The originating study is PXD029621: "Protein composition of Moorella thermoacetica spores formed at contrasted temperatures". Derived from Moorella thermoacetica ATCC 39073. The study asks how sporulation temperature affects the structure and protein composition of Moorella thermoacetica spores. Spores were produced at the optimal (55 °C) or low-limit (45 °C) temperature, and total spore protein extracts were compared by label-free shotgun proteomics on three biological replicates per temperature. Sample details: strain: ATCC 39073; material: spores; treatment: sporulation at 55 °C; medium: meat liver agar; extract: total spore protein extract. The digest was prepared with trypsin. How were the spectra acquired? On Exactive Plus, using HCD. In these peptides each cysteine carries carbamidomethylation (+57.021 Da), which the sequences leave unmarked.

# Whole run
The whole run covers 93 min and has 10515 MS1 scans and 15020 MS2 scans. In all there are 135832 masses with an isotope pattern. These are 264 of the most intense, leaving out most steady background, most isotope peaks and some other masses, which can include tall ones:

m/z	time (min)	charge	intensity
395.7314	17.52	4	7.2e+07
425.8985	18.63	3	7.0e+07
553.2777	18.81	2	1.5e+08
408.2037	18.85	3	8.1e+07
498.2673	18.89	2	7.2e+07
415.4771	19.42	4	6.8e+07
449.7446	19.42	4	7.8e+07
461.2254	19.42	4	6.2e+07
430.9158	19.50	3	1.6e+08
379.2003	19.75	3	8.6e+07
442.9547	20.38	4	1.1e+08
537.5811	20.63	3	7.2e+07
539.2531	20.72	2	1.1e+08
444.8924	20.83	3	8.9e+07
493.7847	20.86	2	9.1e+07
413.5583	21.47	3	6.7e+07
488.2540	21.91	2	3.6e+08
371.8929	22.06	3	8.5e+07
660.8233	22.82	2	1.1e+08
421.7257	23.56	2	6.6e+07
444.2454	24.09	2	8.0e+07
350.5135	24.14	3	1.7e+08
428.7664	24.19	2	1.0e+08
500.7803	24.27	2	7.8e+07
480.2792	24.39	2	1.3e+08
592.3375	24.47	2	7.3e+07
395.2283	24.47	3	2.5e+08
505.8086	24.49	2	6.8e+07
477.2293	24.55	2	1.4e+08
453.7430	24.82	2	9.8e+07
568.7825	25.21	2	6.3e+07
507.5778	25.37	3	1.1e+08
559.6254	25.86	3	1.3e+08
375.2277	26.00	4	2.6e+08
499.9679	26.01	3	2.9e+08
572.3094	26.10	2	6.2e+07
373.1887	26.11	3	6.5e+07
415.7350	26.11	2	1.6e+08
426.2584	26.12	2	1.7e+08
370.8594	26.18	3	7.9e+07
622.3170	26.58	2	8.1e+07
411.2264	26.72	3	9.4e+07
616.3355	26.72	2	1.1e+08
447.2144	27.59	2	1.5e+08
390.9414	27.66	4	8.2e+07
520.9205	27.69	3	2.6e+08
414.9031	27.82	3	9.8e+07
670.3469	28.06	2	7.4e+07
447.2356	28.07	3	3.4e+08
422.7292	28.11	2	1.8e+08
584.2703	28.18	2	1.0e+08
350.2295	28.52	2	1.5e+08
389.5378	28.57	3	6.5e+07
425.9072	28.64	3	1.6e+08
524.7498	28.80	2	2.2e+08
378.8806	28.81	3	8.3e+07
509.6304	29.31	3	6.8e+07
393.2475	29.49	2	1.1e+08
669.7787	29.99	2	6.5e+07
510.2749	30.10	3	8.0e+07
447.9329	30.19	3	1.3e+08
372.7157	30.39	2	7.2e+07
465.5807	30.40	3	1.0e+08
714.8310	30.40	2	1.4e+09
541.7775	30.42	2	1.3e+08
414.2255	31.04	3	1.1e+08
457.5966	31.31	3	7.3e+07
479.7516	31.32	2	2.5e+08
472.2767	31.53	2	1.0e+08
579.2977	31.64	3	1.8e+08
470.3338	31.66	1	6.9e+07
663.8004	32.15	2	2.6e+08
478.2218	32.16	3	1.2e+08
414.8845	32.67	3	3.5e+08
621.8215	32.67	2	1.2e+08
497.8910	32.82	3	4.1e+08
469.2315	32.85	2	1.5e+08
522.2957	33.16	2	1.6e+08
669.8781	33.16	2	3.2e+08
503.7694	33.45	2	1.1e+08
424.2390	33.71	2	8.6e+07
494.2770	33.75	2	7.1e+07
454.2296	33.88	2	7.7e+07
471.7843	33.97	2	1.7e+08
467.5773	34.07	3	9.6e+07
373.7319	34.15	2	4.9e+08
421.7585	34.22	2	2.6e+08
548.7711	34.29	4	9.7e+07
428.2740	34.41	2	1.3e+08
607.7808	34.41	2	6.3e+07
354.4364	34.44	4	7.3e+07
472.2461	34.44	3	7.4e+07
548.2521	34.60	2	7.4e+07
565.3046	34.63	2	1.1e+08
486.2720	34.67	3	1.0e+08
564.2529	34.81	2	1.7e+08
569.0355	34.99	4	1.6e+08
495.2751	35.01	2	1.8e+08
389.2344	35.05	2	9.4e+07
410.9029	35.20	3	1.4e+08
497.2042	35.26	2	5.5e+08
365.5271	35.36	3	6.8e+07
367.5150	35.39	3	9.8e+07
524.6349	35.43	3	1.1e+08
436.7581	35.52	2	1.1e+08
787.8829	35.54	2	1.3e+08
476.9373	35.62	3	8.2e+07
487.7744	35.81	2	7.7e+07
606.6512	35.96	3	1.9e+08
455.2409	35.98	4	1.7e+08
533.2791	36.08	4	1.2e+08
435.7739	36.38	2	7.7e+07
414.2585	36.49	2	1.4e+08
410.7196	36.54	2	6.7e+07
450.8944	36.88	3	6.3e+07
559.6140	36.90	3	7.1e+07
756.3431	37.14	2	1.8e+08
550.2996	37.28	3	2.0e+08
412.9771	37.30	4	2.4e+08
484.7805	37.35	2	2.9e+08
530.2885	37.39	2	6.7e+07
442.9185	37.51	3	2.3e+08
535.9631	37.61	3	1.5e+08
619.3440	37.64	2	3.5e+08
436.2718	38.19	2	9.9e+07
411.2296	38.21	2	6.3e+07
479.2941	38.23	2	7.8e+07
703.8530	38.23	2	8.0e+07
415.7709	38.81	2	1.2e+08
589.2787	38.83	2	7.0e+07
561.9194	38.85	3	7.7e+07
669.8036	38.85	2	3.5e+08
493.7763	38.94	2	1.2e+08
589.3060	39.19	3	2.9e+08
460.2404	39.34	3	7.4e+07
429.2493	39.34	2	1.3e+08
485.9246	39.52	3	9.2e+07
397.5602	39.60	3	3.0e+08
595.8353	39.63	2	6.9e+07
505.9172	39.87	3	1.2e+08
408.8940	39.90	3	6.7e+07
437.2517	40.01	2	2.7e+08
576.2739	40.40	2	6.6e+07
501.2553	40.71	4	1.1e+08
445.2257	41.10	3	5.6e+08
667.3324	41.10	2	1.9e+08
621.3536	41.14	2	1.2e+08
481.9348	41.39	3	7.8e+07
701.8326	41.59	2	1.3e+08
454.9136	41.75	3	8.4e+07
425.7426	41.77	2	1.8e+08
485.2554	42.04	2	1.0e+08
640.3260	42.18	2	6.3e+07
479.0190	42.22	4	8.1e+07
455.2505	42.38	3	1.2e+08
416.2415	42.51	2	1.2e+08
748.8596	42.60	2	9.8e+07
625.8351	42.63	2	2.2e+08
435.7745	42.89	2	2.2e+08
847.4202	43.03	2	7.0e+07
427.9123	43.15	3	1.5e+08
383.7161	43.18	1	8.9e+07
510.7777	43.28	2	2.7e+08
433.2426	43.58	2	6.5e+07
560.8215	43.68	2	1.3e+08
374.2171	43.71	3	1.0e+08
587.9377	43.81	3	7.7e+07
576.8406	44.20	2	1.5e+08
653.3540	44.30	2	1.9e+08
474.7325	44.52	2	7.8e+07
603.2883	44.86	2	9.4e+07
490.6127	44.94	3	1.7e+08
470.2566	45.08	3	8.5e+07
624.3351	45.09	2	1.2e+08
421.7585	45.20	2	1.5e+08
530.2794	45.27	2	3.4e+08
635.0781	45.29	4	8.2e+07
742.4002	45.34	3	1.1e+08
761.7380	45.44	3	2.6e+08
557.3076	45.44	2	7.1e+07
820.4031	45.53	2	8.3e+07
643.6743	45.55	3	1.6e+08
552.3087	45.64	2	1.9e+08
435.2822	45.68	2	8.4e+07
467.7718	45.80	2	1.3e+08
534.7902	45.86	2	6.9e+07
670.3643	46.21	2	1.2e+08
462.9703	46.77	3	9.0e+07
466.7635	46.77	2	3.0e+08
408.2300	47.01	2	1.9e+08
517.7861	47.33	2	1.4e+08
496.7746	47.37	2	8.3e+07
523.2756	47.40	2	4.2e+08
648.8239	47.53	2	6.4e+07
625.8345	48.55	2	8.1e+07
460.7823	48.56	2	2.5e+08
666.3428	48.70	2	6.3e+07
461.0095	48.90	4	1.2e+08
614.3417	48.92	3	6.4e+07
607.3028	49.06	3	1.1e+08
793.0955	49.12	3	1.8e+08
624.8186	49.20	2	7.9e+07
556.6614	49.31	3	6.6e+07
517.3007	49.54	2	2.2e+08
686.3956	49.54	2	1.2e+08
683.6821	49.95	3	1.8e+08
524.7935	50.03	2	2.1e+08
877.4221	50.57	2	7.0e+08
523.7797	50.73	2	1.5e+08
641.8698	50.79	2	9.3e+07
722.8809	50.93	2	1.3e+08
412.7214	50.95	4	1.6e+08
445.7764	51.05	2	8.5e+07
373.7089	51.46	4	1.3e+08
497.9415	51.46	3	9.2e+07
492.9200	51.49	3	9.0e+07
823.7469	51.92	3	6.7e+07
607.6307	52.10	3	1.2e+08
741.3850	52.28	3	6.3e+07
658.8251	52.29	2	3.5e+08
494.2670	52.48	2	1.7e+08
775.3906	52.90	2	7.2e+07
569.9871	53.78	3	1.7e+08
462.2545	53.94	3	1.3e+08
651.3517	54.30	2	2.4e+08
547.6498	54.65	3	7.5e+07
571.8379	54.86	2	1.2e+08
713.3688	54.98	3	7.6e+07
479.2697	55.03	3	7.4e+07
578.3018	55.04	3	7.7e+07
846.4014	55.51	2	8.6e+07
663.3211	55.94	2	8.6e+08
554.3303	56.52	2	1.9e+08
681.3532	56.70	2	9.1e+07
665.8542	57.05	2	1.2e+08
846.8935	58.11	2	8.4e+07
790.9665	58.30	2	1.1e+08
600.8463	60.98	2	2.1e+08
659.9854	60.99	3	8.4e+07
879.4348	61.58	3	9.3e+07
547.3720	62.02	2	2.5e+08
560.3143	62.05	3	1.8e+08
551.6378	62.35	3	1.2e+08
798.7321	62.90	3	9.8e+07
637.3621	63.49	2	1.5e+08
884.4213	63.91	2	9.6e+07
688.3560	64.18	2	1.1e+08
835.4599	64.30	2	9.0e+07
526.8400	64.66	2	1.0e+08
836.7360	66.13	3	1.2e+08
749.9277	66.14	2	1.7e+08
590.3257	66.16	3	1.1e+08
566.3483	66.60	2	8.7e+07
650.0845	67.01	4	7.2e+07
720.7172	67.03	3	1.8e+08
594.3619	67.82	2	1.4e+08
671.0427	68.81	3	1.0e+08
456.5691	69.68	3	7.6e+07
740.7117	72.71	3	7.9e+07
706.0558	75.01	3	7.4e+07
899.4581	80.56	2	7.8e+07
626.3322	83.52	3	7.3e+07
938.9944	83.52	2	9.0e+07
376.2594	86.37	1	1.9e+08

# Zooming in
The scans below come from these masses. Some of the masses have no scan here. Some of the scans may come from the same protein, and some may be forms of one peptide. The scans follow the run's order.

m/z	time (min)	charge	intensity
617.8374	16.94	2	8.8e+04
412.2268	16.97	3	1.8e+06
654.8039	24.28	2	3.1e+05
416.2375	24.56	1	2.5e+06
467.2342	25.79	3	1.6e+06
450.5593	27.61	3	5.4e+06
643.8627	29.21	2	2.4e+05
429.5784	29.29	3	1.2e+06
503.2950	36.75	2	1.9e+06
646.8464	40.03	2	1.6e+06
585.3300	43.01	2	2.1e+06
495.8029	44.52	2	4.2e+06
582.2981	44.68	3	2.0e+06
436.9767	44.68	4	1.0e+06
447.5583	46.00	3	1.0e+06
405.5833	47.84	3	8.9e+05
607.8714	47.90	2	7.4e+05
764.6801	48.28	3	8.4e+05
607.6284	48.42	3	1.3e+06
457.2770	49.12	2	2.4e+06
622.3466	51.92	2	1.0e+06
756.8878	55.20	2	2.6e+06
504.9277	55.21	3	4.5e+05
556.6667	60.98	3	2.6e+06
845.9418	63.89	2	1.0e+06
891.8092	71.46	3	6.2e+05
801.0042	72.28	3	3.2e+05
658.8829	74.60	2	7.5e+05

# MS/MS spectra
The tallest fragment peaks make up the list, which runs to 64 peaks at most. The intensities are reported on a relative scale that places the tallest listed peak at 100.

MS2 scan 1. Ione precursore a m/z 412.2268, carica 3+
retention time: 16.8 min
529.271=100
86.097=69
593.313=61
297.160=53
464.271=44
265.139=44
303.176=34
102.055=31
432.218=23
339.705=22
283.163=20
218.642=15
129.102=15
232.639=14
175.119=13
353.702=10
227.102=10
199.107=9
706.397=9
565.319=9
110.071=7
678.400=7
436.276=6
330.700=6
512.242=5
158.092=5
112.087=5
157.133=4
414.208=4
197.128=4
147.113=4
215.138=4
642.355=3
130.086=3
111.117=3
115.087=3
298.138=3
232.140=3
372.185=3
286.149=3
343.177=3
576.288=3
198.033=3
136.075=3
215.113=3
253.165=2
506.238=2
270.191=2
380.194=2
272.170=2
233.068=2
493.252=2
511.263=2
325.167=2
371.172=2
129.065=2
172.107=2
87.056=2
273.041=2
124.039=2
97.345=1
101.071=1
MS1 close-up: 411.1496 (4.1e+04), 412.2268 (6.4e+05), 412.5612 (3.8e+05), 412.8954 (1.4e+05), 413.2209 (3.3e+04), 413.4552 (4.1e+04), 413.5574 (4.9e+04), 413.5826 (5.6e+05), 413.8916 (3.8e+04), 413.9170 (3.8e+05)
Peptide: LRGHEIPEAGR [confident, 99%]
From: DNA gyrase subunit A (gyrA, Q2RMJ1)
Interpreted peaks: 529.27 is y5; 86.10 is imm. L/I; 593.31 is b5; 297.16 is b5 2+; 464.27 is b4; 265.14 is y5 2+; 303.18 is y3; 102.06 is imm. E; 432.22 is y4; 232.64 is b4 2+; 175.12 is y1; 353.70 is b6 2+; 227.10 is int PE; 199.11 is int PE-CO; 706.40 is b6; 565.32 is a5; 110.07 is imm. H; 678.40 is a6; 436.28 is a4; 512.24 is y5-NH3; 158.09 is y1-NH3; 112.09 is imm. R-NH3; 414.21 is y4-H2O; 642.36 is y6; 298.14 is int PEA; 232.14 is y2; 286.15 is y3-NH3; 576.29 is b5-NH3; 215.11 is y2-NH3; 253.17 is b2-NH3; 270.19 is b2; 380.19 is int HEI; 511.26 is y5-H2O; 129.07 is int AG; 101.07 is int AG-CO

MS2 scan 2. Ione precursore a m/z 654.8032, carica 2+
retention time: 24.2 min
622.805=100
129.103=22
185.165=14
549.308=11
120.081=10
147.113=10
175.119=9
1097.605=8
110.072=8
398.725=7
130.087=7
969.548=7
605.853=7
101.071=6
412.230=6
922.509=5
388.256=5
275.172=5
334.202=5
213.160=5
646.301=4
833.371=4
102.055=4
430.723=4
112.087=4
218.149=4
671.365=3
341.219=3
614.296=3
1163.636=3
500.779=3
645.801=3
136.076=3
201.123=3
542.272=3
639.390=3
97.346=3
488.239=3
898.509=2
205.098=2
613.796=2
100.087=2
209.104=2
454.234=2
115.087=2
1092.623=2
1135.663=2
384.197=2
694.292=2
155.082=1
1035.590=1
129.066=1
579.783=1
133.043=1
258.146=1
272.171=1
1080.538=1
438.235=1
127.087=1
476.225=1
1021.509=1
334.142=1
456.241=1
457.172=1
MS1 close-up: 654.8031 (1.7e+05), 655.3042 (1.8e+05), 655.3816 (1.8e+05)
Peptide: FGEDEVRPM(ox)GR [fairly confident, 90%]
From: DNA gyrase subunit A (gyrA, Q2RMJ1)
Interpreted peaks: 622.81 is prec-CH4SO 2+; 120.08 is imm. F; 175.12 is y1; 398.73 is y7-CH4SO 2+; 412.23 is y4-CH4SO; 646.30 is prec-NH3 2+; 833.37 is b7; 102.06 is imm. E; 430.72 is y7 2+; 112.09 is imm. R-NH3; 645.80 is prec-H2O 2+; 488.24 is y8 2+; 205.10 is b2; 476.23 is y4; 334.14 is b3; 456.24 is y8-CH4SO 2+
Likely co-fragmented peptide: VIQAARPGEIGAK (2+, m/z 655.38): 147.11 is y1; 213.16 is b2; 218.15 is y2; 275.17 is y3; 341.22 is b3; 388.26 is y4; 639.39 is b6; 898.51 is y9; 922.51 is b9; 969.55 is y10; 1035.59 is b10; 1092.62 is b11; 1097.61 is y11

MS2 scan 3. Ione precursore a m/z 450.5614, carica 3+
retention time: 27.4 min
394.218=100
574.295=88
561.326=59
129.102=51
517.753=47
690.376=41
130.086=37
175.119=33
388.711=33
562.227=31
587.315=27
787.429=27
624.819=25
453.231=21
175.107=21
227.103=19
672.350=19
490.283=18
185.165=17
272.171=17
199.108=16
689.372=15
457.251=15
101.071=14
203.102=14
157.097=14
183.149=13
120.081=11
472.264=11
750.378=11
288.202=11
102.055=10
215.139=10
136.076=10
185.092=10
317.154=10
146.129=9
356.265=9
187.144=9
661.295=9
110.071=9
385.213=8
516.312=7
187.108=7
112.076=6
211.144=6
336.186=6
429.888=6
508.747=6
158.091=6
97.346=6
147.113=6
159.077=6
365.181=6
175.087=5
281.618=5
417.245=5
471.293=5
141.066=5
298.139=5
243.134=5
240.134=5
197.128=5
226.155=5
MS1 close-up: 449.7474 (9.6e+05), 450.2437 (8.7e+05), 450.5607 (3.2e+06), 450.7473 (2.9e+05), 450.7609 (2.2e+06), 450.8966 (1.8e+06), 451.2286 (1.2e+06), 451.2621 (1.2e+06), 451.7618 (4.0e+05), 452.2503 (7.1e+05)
Peptide: TTLEEYRPQGR [fairly confident, 90%]
From: DNA gyrase subunit A (gyrA, Q2RMJ1)
Interpreted peaks: 574.30 is y9 2+; 517.75 is y8 2+; 175.12 is y1; 388.71 is y6 2+; 624.82 is y10 2+; 453.23 is y7 2+; 175.11 is a2; 457.25 is y4; 101.07 is imm. Q; 203.10 is b2; 102.06 is imm. E; 136.08 is imm. Y; 185.09 is b2-H2O; 508.75 is y8-H2O 2+; 158.09 is y1-NH3

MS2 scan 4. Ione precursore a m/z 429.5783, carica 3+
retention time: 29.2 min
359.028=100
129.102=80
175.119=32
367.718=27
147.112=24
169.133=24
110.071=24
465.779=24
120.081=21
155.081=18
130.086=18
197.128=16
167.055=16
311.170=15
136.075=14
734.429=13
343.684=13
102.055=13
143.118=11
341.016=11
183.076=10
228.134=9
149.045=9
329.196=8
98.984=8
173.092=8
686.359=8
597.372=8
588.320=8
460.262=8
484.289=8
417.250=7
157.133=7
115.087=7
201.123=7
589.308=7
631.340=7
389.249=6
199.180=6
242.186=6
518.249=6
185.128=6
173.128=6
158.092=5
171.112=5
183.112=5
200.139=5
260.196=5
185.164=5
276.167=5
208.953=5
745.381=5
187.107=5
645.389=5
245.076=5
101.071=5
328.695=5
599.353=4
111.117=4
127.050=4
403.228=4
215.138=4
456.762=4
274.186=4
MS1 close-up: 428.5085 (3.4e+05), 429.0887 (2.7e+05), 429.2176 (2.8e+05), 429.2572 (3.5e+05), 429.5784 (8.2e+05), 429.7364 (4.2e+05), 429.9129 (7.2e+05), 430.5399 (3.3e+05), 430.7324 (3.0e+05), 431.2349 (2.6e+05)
Peptide: EAGVPVHISHLK [confident, 99%]
From: Dihydroorotase (Moth_1302, Q2RIX4)
Interpreted peaks: 129.10 is y1-H2O; 367.72 is y6 2+; 147.11 is y1; 110.07 is imm. H; 465.78 is y8 2+; 130.09 is y1-NH3; 734.43 is y6; 102.06 is a1; 183.08 is b2-H2O; 228.13 is int AGV; 173.09 is a2; 597.37 is y5; 484.29 is y4; 417.25 is y7 2+; 242.19 is y2-H2O; 260.20 is y2

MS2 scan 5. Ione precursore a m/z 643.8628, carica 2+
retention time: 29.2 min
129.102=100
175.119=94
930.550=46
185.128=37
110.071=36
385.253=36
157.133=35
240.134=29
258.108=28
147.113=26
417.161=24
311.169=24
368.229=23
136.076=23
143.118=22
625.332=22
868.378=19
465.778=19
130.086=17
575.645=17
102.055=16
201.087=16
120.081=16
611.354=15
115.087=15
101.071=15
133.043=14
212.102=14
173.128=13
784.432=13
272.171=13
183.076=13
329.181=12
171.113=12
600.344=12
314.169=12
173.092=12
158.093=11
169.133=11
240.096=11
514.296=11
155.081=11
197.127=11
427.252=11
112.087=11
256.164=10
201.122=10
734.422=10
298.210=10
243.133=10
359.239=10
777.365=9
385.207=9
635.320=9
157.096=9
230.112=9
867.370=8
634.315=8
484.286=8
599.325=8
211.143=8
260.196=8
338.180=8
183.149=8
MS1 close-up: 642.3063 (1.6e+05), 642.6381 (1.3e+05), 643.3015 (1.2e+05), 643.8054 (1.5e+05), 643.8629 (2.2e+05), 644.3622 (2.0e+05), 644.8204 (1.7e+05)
The same neutral mass as scan 4, in a different charge state and at about the same time. The peaks in common include that scan's y1, y2, y4, y6 and y8 2+.
Peptide: EAGVPVHISHLK [confident, 99%]
From: Dihydroorotase (Moth_1302, Q2RIX4)
Interpreted peaks: 129.10 is y1-H2O; 930.55 is y8; 110.07 is imm. H; 258.11 is b3; 147.11 is y1; 465.78 is y8 2+; 130.09 is y1-NH3; 102.06 is a1; 201.09 is b2; 183.08 is b2-H2O; 173.09 is a2; 240.10 is b3-H2O; 734.42 is y6; 230.11 is a3; 484.29 is y4; 260.20 is y2; 338.18 is int HIS

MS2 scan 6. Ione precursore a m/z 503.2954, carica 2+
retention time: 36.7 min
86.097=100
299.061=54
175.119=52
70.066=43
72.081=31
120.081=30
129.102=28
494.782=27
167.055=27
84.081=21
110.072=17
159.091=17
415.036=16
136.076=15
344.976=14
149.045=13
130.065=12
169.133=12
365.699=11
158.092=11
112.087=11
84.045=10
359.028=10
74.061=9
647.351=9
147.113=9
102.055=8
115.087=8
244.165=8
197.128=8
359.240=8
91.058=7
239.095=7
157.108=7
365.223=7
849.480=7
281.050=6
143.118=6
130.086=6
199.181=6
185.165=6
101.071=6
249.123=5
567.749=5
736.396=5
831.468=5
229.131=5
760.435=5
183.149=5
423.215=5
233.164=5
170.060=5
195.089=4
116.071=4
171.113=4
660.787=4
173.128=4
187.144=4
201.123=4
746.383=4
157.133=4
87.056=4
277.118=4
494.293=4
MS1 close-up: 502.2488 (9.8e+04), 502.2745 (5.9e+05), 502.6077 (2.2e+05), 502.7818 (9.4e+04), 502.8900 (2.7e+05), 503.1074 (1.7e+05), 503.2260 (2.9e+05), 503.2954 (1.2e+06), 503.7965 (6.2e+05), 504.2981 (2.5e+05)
Peptide: RLFTELAR [confident, 99%]
From: Radical SAM (Moth_0831, Q2RK91)
Interpreted peaks: 86.10 is imm. L/I; 175.12 is y1; 120.08 is imm. F; 494.78 is prec-NH3 2+; 158.09 is y1-NH3; 112.09 is imm. R-NH3; 84.05 is imm. E-H2O; 74.06 is imm. T; 647.35 is b5; 102.06 is imm. E; 359.24 is y3; 157.11 is y1-H2O; 849.48 is y7; 736.40 is y6; 831.47 is b7; 229.13 is y2-NH3; 760.44 is b6; 494.29 is prec-H2O 2+

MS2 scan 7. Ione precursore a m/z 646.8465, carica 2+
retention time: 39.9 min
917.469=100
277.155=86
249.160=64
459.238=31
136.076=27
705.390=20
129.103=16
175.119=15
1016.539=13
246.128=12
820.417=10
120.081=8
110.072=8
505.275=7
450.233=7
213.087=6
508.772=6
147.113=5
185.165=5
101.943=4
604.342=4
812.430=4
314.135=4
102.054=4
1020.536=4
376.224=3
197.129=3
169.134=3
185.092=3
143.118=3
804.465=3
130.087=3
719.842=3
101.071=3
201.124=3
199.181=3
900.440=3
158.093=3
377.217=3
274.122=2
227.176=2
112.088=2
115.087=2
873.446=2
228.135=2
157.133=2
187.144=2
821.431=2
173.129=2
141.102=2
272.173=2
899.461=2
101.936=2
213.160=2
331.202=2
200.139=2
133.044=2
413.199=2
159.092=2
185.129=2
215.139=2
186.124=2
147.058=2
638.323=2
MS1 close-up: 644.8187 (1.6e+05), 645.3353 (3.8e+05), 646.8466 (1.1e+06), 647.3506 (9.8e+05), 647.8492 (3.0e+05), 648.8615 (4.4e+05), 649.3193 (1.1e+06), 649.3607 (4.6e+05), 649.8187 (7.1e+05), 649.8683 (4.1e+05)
Peptide: YLVPDTVQTTR [confident, 99%]
From: Radical SAM (Moth_0831, Q2RK91)
Interpreted peaks: 917.47 is y8; 277.16 is b2; 249.16 is a2; 459.24 is y8 2+; 136.08 is imm. Y; 705.39 is y6; 175.12 is y1; 1016.54 is y9; 820.42 is y7; 505.28 is y4; 450.23 is y8-H2O 2+; 213.09 is int PD; 508.77 is y9 2+; 185.17 is int LV-CO; 604.34 is y5; 314.14 is int PDT; 376.22 is b3; 197.13 is int VP; 169.13 is int VP-CO; 185.09 is int PD-CO; 101.07 is imm. Q; 201.12 is int TV; 900.44 is y8-NH3; 158.09 is y1-NH3; 377.22 is y3; 112.09 is imm. R-NH3; 228.14 is int VQ; 173.13 is int TV-CO; 899.46 is b8-NH3; 213.16 is int LV; 200.14 is int VQ-CO

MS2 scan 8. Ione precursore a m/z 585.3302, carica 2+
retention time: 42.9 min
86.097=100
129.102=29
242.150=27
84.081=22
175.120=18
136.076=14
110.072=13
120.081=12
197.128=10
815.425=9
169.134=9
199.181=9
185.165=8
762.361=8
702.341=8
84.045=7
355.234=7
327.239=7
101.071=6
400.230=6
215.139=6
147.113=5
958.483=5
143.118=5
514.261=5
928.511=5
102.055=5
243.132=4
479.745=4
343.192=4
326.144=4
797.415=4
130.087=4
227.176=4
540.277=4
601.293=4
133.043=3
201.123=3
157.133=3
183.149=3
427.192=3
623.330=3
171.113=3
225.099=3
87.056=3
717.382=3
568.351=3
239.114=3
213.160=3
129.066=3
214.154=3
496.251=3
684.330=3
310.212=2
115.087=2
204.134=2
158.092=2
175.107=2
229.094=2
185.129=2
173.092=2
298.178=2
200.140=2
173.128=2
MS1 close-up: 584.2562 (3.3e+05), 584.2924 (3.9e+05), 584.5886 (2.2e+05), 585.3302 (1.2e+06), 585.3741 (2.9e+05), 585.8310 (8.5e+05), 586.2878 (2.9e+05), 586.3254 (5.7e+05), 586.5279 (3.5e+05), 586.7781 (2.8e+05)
Peptide: AGIILTSHTTGV [confident, 99%]
From: Dihydroorotase (Moth_1302, Q2RIX4)
Interpreted peaks: 86.10 is imm. L/I; 242.15 is b3; 110.07 is imm. H; 197.13 is int LT-H2O; 815.43 is y8; 199.18 is int II-CO; 702.34 is y7; 355.23 is b4; 327.24 is a4; 101.07 is a2; 215.14 is int LT; 143.12 is int GI-CO; 514.26 is y5; 928.51 is y9; 326.14 is int TSH; 797.42 is y8-H2O; 227.18 is int II; 601.29 is y6; 427.19 is int TSHT; 171.11 is int GI; 225.10 is int SH; 239.11 is int HT; 129.07 is b2; 214.15 is a3; 496.25 is y5-H2O; 684.33 is y7-H2O; 175.11 is y2

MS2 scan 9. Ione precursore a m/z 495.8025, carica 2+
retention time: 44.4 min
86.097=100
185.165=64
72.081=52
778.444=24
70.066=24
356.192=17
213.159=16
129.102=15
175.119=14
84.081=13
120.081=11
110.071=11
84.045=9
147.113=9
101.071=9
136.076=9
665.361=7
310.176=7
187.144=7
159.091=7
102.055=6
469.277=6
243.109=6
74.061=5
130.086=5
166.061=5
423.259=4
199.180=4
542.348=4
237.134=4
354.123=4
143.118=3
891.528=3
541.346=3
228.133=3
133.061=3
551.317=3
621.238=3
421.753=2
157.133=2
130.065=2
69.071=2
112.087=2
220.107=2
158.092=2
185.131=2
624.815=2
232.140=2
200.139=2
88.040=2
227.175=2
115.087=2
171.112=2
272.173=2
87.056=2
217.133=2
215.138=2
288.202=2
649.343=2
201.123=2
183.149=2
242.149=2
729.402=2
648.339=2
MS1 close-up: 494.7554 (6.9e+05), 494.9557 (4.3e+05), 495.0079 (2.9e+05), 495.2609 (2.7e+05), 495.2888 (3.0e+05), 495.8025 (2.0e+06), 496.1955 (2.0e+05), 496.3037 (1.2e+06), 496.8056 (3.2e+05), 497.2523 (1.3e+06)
Peptide: VILNQLYK [confident, 99%]
From: DNA gyrase subunit A (gyrA, Q2RMJ1)
Interpreted peaks: 86.10 is imm. L/I; 185.17 is a2; 72.08 is imm. V; 778.44 is y6; 356.19 is int LNQ; 213.16 is b2; 129.10 is y1-H2O; 84.08 is imm. K-NH3; 84.05 is imm. Q-NH3; 147.11 is y1; 101.07 is imm. Q; 136.08 is imm. Y; 665.36 is y5; 310.18 is y2; 469.28 is int ILNQ; 243.11 is int NQ; 130.09 is y1-NH3; 423.26 is y3; 199.18 is int IL-CO; 891.53 is y7; 228.13 is int LN; 551.32 is y4; 200.14 is int LN-CO; 227.18 is int IL; 87.06 is imm. N; 242.15 is int QL; 648.34 is y5-NH3

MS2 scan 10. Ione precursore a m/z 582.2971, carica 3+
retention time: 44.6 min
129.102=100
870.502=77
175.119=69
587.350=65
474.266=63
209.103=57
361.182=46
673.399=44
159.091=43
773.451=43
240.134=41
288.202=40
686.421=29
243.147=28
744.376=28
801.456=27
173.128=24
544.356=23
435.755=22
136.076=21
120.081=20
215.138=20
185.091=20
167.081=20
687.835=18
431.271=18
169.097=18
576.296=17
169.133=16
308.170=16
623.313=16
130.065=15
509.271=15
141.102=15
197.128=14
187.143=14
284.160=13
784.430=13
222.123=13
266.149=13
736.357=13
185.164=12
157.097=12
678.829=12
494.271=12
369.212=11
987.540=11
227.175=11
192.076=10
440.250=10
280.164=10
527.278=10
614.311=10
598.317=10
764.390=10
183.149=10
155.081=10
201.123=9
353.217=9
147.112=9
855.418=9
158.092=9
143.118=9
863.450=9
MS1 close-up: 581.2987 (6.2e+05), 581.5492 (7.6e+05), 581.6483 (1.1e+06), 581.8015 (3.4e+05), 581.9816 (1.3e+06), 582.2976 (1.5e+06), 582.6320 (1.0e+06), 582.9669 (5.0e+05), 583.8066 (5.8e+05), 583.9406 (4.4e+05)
Peptide: EKLEEEWQELQKR [fairly confident, 90%]
From: DNA gyrase subunit A (gyrA, Q2RMJ1)
Interpreted peaks: 175.12 is y1; 673.40 is y5; 159.09 is imm. W; 240.13 is b2-H2O; 744.38 is y11 2+; 801.46 is y6; 544.36 is y4; 687.84 is y10 2+; 431.27 is y3; 576.30 is prec-H2O 3+; 623.31 is y9 2+; 784.43 is y6-NH3; 678.83 is y10-H2O 2+; 494.27 is y7 2+; 987.54 is y7; 614.31 is y9-H2O 2+; 353.22 is b3-H2O; 158.09 is y1-NH3
Likely co-fragmented peptide: APVTASASSTPSVIIGER (3+, m/z 581.65): 169.10 is b2; 361.18 is y3; 369.21 is b4; 440.25 is b5; 474.27 is y4; 527.28 is b6; 587.35 is y5; 598.32 is b7; 686.42 is y6; 773.45 is y7; 870.50 is y8

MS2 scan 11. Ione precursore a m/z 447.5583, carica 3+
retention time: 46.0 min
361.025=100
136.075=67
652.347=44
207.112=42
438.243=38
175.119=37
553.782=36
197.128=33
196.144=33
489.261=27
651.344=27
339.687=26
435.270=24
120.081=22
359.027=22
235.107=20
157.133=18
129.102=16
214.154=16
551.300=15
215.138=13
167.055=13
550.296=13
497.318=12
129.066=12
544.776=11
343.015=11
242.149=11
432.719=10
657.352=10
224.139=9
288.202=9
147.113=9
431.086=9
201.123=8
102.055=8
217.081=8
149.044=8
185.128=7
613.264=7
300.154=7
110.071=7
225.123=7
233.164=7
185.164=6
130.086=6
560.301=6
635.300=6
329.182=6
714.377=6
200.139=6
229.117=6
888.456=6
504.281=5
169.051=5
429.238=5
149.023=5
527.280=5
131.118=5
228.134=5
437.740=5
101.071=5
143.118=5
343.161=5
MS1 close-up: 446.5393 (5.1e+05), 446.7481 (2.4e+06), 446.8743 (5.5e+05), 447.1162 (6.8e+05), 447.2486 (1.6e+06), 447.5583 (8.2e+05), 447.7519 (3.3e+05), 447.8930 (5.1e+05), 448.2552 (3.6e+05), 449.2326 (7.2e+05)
Peptide: AYEIADAFRER [confident, 99%]
From: Radical SAM (Moth_0831, Q2RK91)
Interpreted peaks: 136.08 is imm. Y; 207.11 is a2; 175.12 is y1; 553.78 is y9 2+; 489.26 is y8 2+; 339.69 is y5 2+; 120.08 is imm. F; 235.11 is b2; 544.78 is y9-H2O 2+; 432.72 is y7 2+; 102.06 is imm. E; 300.15 is int IAD

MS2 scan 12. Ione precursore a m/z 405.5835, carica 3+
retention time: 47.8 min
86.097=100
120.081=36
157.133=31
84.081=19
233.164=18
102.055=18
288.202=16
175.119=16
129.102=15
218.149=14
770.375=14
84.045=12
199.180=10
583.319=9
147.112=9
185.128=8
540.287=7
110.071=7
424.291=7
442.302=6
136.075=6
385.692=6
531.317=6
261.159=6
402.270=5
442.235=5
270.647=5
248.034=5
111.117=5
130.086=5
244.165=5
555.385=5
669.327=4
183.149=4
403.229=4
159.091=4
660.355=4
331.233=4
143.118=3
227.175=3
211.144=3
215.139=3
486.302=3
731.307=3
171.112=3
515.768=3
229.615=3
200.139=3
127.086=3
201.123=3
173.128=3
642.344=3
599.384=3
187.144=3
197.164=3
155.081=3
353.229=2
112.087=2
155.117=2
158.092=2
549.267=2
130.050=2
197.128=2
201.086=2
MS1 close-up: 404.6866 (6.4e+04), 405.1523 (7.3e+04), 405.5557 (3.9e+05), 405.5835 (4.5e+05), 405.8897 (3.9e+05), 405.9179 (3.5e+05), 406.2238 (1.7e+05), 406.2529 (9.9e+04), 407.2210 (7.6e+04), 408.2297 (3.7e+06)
Peptide: KLLSLEEAIAK [confident, 99%]
From: Dihydroorotase (Moth_1302, Q2RIX4)
Interpreted peaks: 86.10 is imm. L/I; 84.08 is imm. K-NH3; 102.06 is imm. E; 129.10 is y1-H2O; 218.15 is y2; 84.05 is imm. E-H2O; 147.11 is y1; 424.29 is b4-H2O; 442.30 is b4; 531.32 is y5; 402.27 is y4; 130.09 is y1-NH3; 555.39 is b5; 660.36 is y6; 331.23 is y3; 200.14 is y2-H2O; 201.12 is y2-NH3; 642.34 is y6-H2O
Likely co-fragmented peptide: ALFLTEHLDR (3+, m/z 405.56): 175.12 is y1; 185.13 is b2; 403.23 is y3; 540.29 is y4; 669.33 is y5; 770.38 is y6

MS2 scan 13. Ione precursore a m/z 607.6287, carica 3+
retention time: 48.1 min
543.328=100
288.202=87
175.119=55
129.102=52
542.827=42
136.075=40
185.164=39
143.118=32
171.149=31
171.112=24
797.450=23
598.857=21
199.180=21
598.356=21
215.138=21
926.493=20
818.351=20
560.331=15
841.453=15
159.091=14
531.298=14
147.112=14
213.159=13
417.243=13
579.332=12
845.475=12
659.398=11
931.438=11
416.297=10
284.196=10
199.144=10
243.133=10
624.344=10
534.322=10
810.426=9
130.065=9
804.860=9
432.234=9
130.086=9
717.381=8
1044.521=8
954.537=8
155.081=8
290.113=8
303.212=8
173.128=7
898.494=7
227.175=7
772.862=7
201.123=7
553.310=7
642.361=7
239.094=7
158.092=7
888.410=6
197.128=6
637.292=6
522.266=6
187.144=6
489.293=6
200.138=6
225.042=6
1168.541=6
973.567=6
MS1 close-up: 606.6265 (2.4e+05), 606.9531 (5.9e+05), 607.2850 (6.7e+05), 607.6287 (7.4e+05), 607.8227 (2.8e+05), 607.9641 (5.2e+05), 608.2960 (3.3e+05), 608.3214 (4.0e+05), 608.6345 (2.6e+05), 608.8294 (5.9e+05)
Peptide: unassigned

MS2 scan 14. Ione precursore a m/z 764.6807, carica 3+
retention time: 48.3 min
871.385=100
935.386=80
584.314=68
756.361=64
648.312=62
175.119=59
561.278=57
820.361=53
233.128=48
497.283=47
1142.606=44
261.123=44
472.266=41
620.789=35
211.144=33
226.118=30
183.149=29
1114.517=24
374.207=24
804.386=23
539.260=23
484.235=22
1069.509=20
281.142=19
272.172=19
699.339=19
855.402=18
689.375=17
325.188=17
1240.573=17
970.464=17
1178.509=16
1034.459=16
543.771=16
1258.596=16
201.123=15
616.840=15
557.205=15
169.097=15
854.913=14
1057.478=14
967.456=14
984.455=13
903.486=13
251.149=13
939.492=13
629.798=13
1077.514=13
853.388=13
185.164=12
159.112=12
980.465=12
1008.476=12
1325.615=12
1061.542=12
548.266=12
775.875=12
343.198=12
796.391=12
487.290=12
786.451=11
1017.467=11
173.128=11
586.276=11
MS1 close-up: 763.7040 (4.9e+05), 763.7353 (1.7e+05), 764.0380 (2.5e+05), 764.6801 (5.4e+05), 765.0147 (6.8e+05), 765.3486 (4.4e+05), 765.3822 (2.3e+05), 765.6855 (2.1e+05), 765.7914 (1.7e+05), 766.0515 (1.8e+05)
Peptide: YPLIDGHGNFGSVDGDSPAAM(ox)R [confident, 99%]
From: DNA gyrase subunit A (gyrA, Q2RMJ1)
Interpreted peaks: 871.39 is y9-CH4SO; 935.39 is y9; 584.31 is b5-H2O; 756.36 is y8-CH4SO; 648.31 is y6; 175.12 is y1; 561.28 is y5; 820.36 is y8; 233.13 is a2; 497.28 is y5-CH4SO; 261.12 is b2; 620.79 is b12-H2O 2+; 211.14 is int PL; 183.15 is int PL-CO; 1114.52 is b10; 374.21 is b3; 484.24 is b9 2+; 281.14 is y5 2+; 699.34 is y7-CH4SO; 1240.57 is b12-H2O; 1178.51 is y12; 1034.46 is y10; 1258.60 is b12; 169.10 is int PA; 967.46 is b9; 629.80 is b12 2+; 796.39 is b7; 487.29 is b4; 586.28 is b11 2+

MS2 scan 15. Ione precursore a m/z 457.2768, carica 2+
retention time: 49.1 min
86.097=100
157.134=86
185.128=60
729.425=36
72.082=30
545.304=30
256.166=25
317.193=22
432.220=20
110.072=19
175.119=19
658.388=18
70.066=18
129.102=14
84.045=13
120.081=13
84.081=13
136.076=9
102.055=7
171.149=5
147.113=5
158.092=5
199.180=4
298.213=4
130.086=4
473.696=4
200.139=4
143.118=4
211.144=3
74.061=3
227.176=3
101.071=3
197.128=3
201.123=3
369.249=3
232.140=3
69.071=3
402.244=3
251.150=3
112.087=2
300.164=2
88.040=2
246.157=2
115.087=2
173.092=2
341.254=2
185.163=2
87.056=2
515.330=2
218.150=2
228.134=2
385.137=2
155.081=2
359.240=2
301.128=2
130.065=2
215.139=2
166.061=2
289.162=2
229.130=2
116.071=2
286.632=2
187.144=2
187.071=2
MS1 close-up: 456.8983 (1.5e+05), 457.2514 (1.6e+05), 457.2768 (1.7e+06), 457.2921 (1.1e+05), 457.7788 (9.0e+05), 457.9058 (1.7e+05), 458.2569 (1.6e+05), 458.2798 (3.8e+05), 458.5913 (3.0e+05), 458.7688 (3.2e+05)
Peptide: ALALLDAAR [confident, 99%]
From: Dihydroorotase (Moth_1302, Q2RIX4)
Interpreted peaks: 86.10 is imm. L/I; 157.13 is a2; 185.13 is b2; 729.43 is y7; 545.30 is y5; 256.17 is b3; 317.19 is y3; 432.22 is y4; 175.12 is y1; 658.39 is y6; 158.09 is y1-NH3; 199.18 is int LL-CO; 298.21 is int LAL; 227.18 is int LL; 369.25 is b4; 112.09 is imm. R-NH3; 300.16 is y3-NH3; 88.04 is imm. D; 246.16 is y2; 341.25 is a4; 229.13 is y2-NH3; 187.07 is int DA

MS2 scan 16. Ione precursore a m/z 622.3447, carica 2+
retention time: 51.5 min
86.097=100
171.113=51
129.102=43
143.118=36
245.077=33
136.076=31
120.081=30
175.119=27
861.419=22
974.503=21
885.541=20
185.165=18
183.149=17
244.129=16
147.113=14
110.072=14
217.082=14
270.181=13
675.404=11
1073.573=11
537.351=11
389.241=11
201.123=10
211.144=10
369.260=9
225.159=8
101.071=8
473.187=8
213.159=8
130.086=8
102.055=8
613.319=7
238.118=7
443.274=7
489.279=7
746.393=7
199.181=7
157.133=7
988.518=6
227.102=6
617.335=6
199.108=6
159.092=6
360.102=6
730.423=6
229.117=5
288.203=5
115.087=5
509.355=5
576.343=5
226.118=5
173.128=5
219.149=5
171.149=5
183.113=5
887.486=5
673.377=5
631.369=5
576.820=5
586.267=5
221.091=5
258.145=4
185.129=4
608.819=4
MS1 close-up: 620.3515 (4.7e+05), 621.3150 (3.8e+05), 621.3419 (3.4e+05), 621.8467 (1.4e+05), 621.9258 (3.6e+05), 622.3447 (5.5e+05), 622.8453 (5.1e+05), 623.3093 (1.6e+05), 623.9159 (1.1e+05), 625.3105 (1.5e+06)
Peptide: VAVLDDEILEK [confident, 99%]
From: mRNA interferase (Moth_2165, Q2RGI5)
Interpreted peaks: 86.10 is imm. L/I; 171.11 is b2; 129.10 is y1-H2O; 143.12 is a2; 861.42 is y7; 974.50 is y8; 147.11 is y1; 270.18 is b3; 1073.57 is y9; 389.24 is y3; 473.19 is int LDDE; 130.09 is y1-NH3; 102.06 is imm. E; 613.32 is b6; 746.39 is y6; 360.10 is int DDE; 631.37 is y5; 258.15 is y2-H2O

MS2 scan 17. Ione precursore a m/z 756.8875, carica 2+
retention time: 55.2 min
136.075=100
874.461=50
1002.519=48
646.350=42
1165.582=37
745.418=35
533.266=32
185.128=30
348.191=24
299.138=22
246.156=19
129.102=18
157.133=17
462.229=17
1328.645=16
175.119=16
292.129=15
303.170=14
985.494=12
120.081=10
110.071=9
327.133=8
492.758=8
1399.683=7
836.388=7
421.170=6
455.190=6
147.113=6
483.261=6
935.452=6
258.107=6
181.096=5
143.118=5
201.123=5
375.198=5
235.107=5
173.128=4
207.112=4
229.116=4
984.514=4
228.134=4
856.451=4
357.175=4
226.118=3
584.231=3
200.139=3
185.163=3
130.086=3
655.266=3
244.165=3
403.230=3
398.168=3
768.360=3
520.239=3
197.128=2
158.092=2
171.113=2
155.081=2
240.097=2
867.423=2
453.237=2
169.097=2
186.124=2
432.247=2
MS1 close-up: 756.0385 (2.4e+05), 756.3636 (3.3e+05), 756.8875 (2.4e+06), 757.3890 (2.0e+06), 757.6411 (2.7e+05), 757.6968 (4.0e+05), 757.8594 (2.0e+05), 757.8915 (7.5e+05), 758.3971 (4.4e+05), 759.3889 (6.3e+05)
Peptide: IAYYQEVLASEAR [confident, 99%]
From: DNA gyrase subunit A (gyrA, Q2RMJ1)
Interpreted peaks: 136.08 is imm. Y; 874.46 is y8; 1002.52 is y9; 646.35 is y6; 1165.58 is y10; 745.42 is y7; 533.27 is y5; 185.13 is b2; 348.19 is b3; 299.14 is int YY-CO; 246.16 is y2; 157.13 is a2; 462.23 is y4; 1328.65 is y11; 175.12 is y1; 292.13 is int YQ; 985.49 is y9-NH3; 327.13 is int YY; 492.76 is y9-H2O 2+; 1399.68 is y12; 421.17 is int YQE; 455.19 is int YYQ; 258.11 is int QE; 201.12 is int EV-CO; 375.20 is y3; 235.11 is int AY; 207.11 is int AY-CO; 229.12 is int EV; 984.51 is y9-H2O; 856.45 is y8-H2O; 357.18 is int QEV; 584.23 is int YYQE; 398.17 is int AYY; 768.36 is b6; 520.24 is int YQEV; 158.09 is y1-NH3; 240.10 is int QE-H2O; 867.42 is b7

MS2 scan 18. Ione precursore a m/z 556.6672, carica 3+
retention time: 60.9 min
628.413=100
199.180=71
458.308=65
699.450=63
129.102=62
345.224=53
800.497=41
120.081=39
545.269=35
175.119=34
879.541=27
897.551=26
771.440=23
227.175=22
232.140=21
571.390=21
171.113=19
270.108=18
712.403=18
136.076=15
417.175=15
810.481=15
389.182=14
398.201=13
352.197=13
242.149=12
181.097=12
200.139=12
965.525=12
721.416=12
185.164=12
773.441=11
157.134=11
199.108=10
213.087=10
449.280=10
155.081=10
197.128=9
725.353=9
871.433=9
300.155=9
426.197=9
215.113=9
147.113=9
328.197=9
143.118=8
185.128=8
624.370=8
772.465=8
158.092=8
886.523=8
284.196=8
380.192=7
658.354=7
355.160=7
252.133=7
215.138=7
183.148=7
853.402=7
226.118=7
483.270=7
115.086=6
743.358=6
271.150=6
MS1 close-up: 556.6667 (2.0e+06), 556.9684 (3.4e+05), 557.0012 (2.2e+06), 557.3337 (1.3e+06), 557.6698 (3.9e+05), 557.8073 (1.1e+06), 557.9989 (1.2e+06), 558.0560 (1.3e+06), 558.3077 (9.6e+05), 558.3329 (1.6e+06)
Peptide: IIKGPDFPTAGLIIGR [confident, 99%]
From: DNA gyrase subunit A (gyrA, Q2RMJ1)
Interpreted peaks: 628.41 is y6; 199.18 is a2; 458.31 is y4; 699.45 is y7; 345.22 is y3; 800.50 is y8; 120.08 is imm. F; 175.12 is y1; 879.54 is y9-H2O; 897.55 is y9; 771.44 is b7; 227.18 is b2; 232.14 is y2; 571.39 is y5; 171.11 is int GL; 270.11 is int GPD; 712.40 is y14-H2O 2+; 417.18 is int GPDF; 398.20 is int KGPD; 242.15 is int AGL; 181.10 is int PT-H2O; 721.42 is y14 2+; 199.11 is int PT; 213.09 is int PD; 449.28 is y9 2+; 155.08 is int GP; 215.11 is y2-NH3; 328.20 is y3-NH3; 143.12 is int GL-CO; 624.37 is b6; 158.09 is y1-NH3; 284.20 is int GLI

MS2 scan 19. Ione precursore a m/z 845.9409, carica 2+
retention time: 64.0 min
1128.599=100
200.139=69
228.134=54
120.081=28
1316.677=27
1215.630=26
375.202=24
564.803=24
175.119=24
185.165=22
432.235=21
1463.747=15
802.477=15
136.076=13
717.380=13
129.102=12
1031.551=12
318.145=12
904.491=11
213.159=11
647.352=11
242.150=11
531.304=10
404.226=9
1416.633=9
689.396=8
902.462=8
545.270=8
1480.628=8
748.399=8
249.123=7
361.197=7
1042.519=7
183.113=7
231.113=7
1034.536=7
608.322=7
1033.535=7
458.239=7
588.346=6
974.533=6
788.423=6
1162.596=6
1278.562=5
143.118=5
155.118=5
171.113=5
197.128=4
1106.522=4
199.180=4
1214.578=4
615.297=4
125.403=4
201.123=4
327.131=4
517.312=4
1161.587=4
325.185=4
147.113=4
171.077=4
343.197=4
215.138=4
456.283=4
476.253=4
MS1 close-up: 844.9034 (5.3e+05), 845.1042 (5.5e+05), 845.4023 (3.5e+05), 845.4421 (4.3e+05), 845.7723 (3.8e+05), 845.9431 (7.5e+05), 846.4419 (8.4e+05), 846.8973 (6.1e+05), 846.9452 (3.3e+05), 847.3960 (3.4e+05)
Peptide: NIFTSPGGDLTAITGAR [confident, 99%]
From: DUF2922 domain-containing protein (Moth_1792, Q2RHJ6)
Interpreted peaks: 1128.60 is y12; 200.14 is a2; 228.13 is b2; 120.08 is imm. F; 1316.68 is y14; 1215.63 is y13; 375.20 is b3; 564.80 is y12 2+; 175.12 is y1; 1463.75 is y15; 802.48 is y8; 1031.55 is y11; 404.23 is y4; 689.40 is y7; 545.27 is b5-H2O; 249.12 is int FT; 231.11 is int FT-H2O; 608.32 is y13 2+; 458.24 is b4-H2O; 588.35 is y6; 974.53 is y10; 197.13 is int LT-H2O; 327.13 is int PGGD; 517.31 is y5; 343.20 is int AITG; 215.14 is int LT; 476.25 is b4

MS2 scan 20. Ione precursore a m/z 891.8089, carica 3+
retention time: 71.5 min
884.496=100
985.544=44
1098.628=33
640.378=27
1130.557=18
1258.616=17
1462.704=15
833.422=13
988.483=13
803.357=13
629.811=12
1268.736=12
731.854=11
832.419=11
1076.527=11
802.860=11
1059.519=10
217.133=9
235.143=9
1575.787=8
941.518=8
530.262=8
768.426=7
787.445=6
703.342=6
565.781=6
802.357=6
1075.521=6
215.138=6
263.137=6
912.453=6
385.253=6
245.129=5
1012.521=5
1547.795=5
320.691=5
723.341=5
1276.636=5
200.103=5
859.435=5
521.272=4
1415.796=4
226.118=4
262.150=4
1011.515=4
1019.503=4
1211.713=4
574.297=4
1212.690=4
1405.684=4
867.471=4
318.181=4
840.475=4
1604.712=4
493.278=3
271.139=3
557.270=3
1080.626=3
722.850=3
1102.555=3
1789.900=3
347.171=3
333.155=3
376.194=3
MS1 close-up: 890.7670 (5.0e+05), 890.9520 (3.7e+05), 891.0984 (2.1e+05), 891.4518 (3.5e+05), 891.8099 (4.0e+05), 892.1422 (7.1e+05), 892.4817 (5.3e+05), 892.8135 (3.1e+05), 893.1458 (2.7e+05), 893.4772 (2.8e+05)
Peptide: FAQENRLEAAQFGILTPFPGTPLR [confident, 99%]
From: Radical SAM (Moth_0831, Q2RK91)
Interpreted peaks: 884.50 is y8; 985.54 is y9; 1098.63 is y10; 640.38 is y6; 1130.56 is b10; 1258.62 is b11; 1462.70 is b13; 988.48 is b8; 629.81 is b11 2+; 1268.74 is y12; 731.85 is b13 2+; 1059.52 is b9; 217.13 is int PF-CO; 235.14 is y4-NH3 2+; 1575.79 is b14; 530.26 is b9 2+; 787.45 is y7; 703.34 is b12 2+; 565.78 is b10 2+; 215.14 is int LT; 385.25 is y3; 245.13 is int PF; 1547.80 is a14; 320.69 is y6 2+; 723.34 is b13-NH3 2+; 200.10 is int AQ; 859.44 is b7; 1415.80 is y13; 1211.71 is y11; 1405.68 is b12; 867.47 is y8-NH3; 318.18 is int FGI; 493.28 is y9 2+; 271.14 is int AAQ; 557.27 is b10-NH3 2+; 1080.63 is y10-H2O; 722.85 is b13-H2O 2+; 1102.56 is a10; 347.17 is b3; 333.16 is int QFG

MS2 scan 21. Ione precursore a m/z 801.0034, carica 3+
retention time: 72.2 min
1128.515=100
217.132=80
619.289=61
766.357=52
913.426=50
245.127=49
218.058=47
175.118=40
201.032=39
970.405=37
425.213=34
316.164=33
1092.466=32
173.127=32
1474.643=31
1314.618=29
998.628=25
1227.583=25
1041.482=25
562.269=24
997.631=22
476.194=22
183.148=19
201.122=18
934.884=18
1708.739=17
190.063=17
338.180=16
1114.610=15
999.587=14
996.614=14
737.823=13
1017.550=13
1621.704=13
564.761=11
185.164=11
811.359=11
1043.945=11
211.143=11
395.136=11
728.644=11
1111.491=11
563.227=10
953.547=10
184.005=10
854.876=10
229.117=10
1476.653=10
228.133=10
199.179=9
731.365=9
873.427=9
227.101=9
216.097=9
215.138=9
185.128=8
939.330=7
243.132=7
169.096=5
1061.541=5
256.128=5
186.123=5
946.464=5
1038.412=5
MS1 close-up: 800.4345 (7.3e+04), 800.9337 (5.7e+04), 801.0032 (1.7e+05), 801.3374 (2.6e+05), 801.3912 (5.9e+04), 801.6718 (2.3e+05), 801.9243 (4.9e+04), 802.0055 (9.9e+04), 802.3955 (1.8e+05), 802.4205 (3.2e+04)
Peptide: GCPFACSFCSVSQFFGHSYR [confident, 99%]
From: Radical SAM (Moth_0831, Q2RK91)
Interpreted peaks: 1128.52 is y9; 217.13 is int PF-CO; 619.29 is y5; 766.36 is y6; 913.43 is y7; 245.13 is int PF; 218.06 is b2; 175.12 is y1; 970.41 is y16 2+; 425.21 is y3; 316.16 is int PFA; 1092.47 is y18 2+; 1474.64 is y12; 1314.62 is y11; 1227.58 is y10; 1041.48 is y8; 562.27 is y4; 476.19 is int CPFA; 934.88 is y15 2+; 1708.74 is y14; 190.06 is a2; 338.18 is y2; 737.82 is y12 2+; 1621.70 is y13; 564.76 is y9 2+; 811.36 is y13 2+; 1043.95 is y17 2+; 395.14 is int CSF; 728.64 is y18 3+; 1111.49 is y9-NH3; 563.23 is int PFACS; 854.88 is y14 2+; 216.10 is int SQ

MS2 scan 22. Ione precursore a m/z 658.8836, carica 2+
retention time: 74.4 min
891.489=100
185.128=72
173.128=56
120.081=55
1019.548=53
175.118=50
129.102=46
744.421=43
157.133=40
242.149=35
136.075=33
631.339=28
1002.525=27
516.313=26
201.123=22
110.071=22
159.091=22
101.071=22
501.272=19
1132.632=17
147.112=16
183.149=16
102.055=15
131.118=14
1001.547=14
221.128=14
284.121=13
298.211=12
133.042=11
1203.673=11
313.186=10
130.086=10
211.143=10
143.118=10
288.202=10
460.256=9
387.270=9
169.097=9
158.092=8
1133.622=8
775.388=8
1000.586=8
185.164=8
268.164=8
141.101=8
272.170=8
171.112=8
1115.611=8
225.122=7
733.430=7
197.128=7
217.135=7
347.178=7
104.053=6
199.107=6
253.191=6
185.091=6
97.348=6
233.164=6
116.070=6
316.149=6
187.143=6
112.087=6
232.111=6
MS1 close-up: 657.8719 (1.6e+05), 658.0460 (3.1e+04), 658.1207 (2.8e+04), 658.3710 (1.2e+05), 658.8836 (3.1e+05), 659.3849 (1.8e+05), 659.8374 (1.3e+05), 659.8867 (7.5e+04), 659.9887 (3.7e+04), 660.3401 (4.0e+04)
Peptide: IAIQFLDEVIR [confident, 99%]
From: DNA gyrase subunit A (gyrA, Q2RMJ1)
Interpreted peaks: 891.49 is y7; 185.13 is b2; 120.08 is imm. F; 1019.55 is y8; 175.12 is y1; 744.42 is y6; 157.13 is a2; 242.15 is int IQ; 631.34 is y5; 1002.53 is y8-NH3; 516.31 is y4; 101.07 is imm. Q; 501.27 is y8-H2O 2+; 1132.63 is y9; 102.06 is imm. E; 298.21 is b3; 1203.67 is y10; 313.19 is int AIQ; 288.20 is y2; 460.26 is int AIQF; 387.27 is y3; 158.09 is y1-NH3; 1115.61 is y9-NH3; 112.09 is imm. R-NH3

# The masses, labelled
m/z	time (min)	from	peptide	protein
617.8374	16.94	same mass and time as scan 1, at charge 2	LRGHEIPEAGR	gyrA
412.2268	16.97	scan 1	LRGHEIPEAGR	gyrA
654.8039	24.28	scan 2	FGEDEVRPM(ox)GR	gyrA
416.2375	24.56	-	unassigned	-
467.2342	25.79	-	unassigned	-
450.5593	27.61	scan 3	TTLEEYRPQGR	gyrA
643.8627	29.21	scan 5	EAGVPVHISHLK	Dihydroorotase (Q2RIX4)
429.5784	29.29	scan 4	EAGVPVHISHLK	Dihydroorotase (Q2RIX4)
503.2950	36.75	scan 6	RLFTELAR	Radical SAM (Q2RK91)
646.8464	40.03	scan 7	YLVPDTVQTTR	Radical SAM (Q2RK91)
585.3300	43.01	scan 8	AGIILTSHTTGV	Dihydroorotase (Q2RIX4)
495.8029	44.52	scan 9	VILNQLYK	gyrA
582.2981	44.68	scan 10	EKLEEEWQELQKR	gyrA
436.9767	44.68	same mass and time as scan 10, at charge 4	EKLEEEWQELQKR	gyrA
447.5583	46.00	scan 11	AYEIADAFRER	Radical SAM (Q2RK91)
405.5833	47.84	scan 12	KLLSLEEAIAK	Dihydroorotase (Q2RIX4)
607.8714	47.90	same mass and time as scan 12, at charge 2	KLLSLEEAIAK	Dihydroorotase (Q2RIX4)
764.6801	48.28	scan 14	YPLIDGHGNFGSVDGDSPAAM(ox)R	gyrA
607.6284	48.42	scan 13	unassigned	-
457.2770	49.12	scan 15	ALALLDAAR	Dihydroorotase (Q2RIX4)
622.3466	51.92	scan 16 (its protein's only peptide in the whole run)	VAVLDDEILEK	mRNA interferase (Q2RGI5) (rests on one peptide)
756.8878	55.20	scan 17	IAYYQEVLASEAR	gyrA
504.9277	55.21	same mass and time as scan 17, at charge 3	IAYYQEVLASEAR	gyrA
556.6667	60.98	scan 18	IIKGPDFPTAGLIIGR	gyrA
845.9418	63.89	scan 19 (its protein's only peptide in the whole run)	NIFTSPGGDLTAITGAR	DUF2922 domain-containing protein (Q2RHJ6) (rests on one peptide)
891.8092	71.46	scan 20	FAQENRLEAAQFGILTPFPGTPLR	Radical SAM (Q2RK91)
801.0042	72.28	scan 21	GCPFACSFCSVSQFFGHSYR	Radical SAM (Q2RK91)
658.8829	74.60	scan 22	IAIQFLDEVIR	gyrA

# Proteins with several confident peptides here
- Scans 1, 2, 3, 9, 10, 14, 17, 18 and 22: 9 peptides of DNA gyrase subunit A (gyrA, Q2RMJ1). These scans cover residues 109-130, 220-235, 323-330, 393-403, 446-471, 576-586, 680-690 and 730-740 of its 814 residues.
- Scans 4, 5, 8, 12 and 15: 4 peptides of Dihydroorotase (Moth_1302, Q2RIX4). These scans cover residues 240-251, 264-272, 442-452 and 522-533 of its 533 residues.
- Scans 6, 7, 11, 20 and 21: 5 peptides of Radical SAM (Moth_0831, Q2RK91). These scans cover residues 73-83, 157-187, 222-229 and 323-346 of its 444 residues.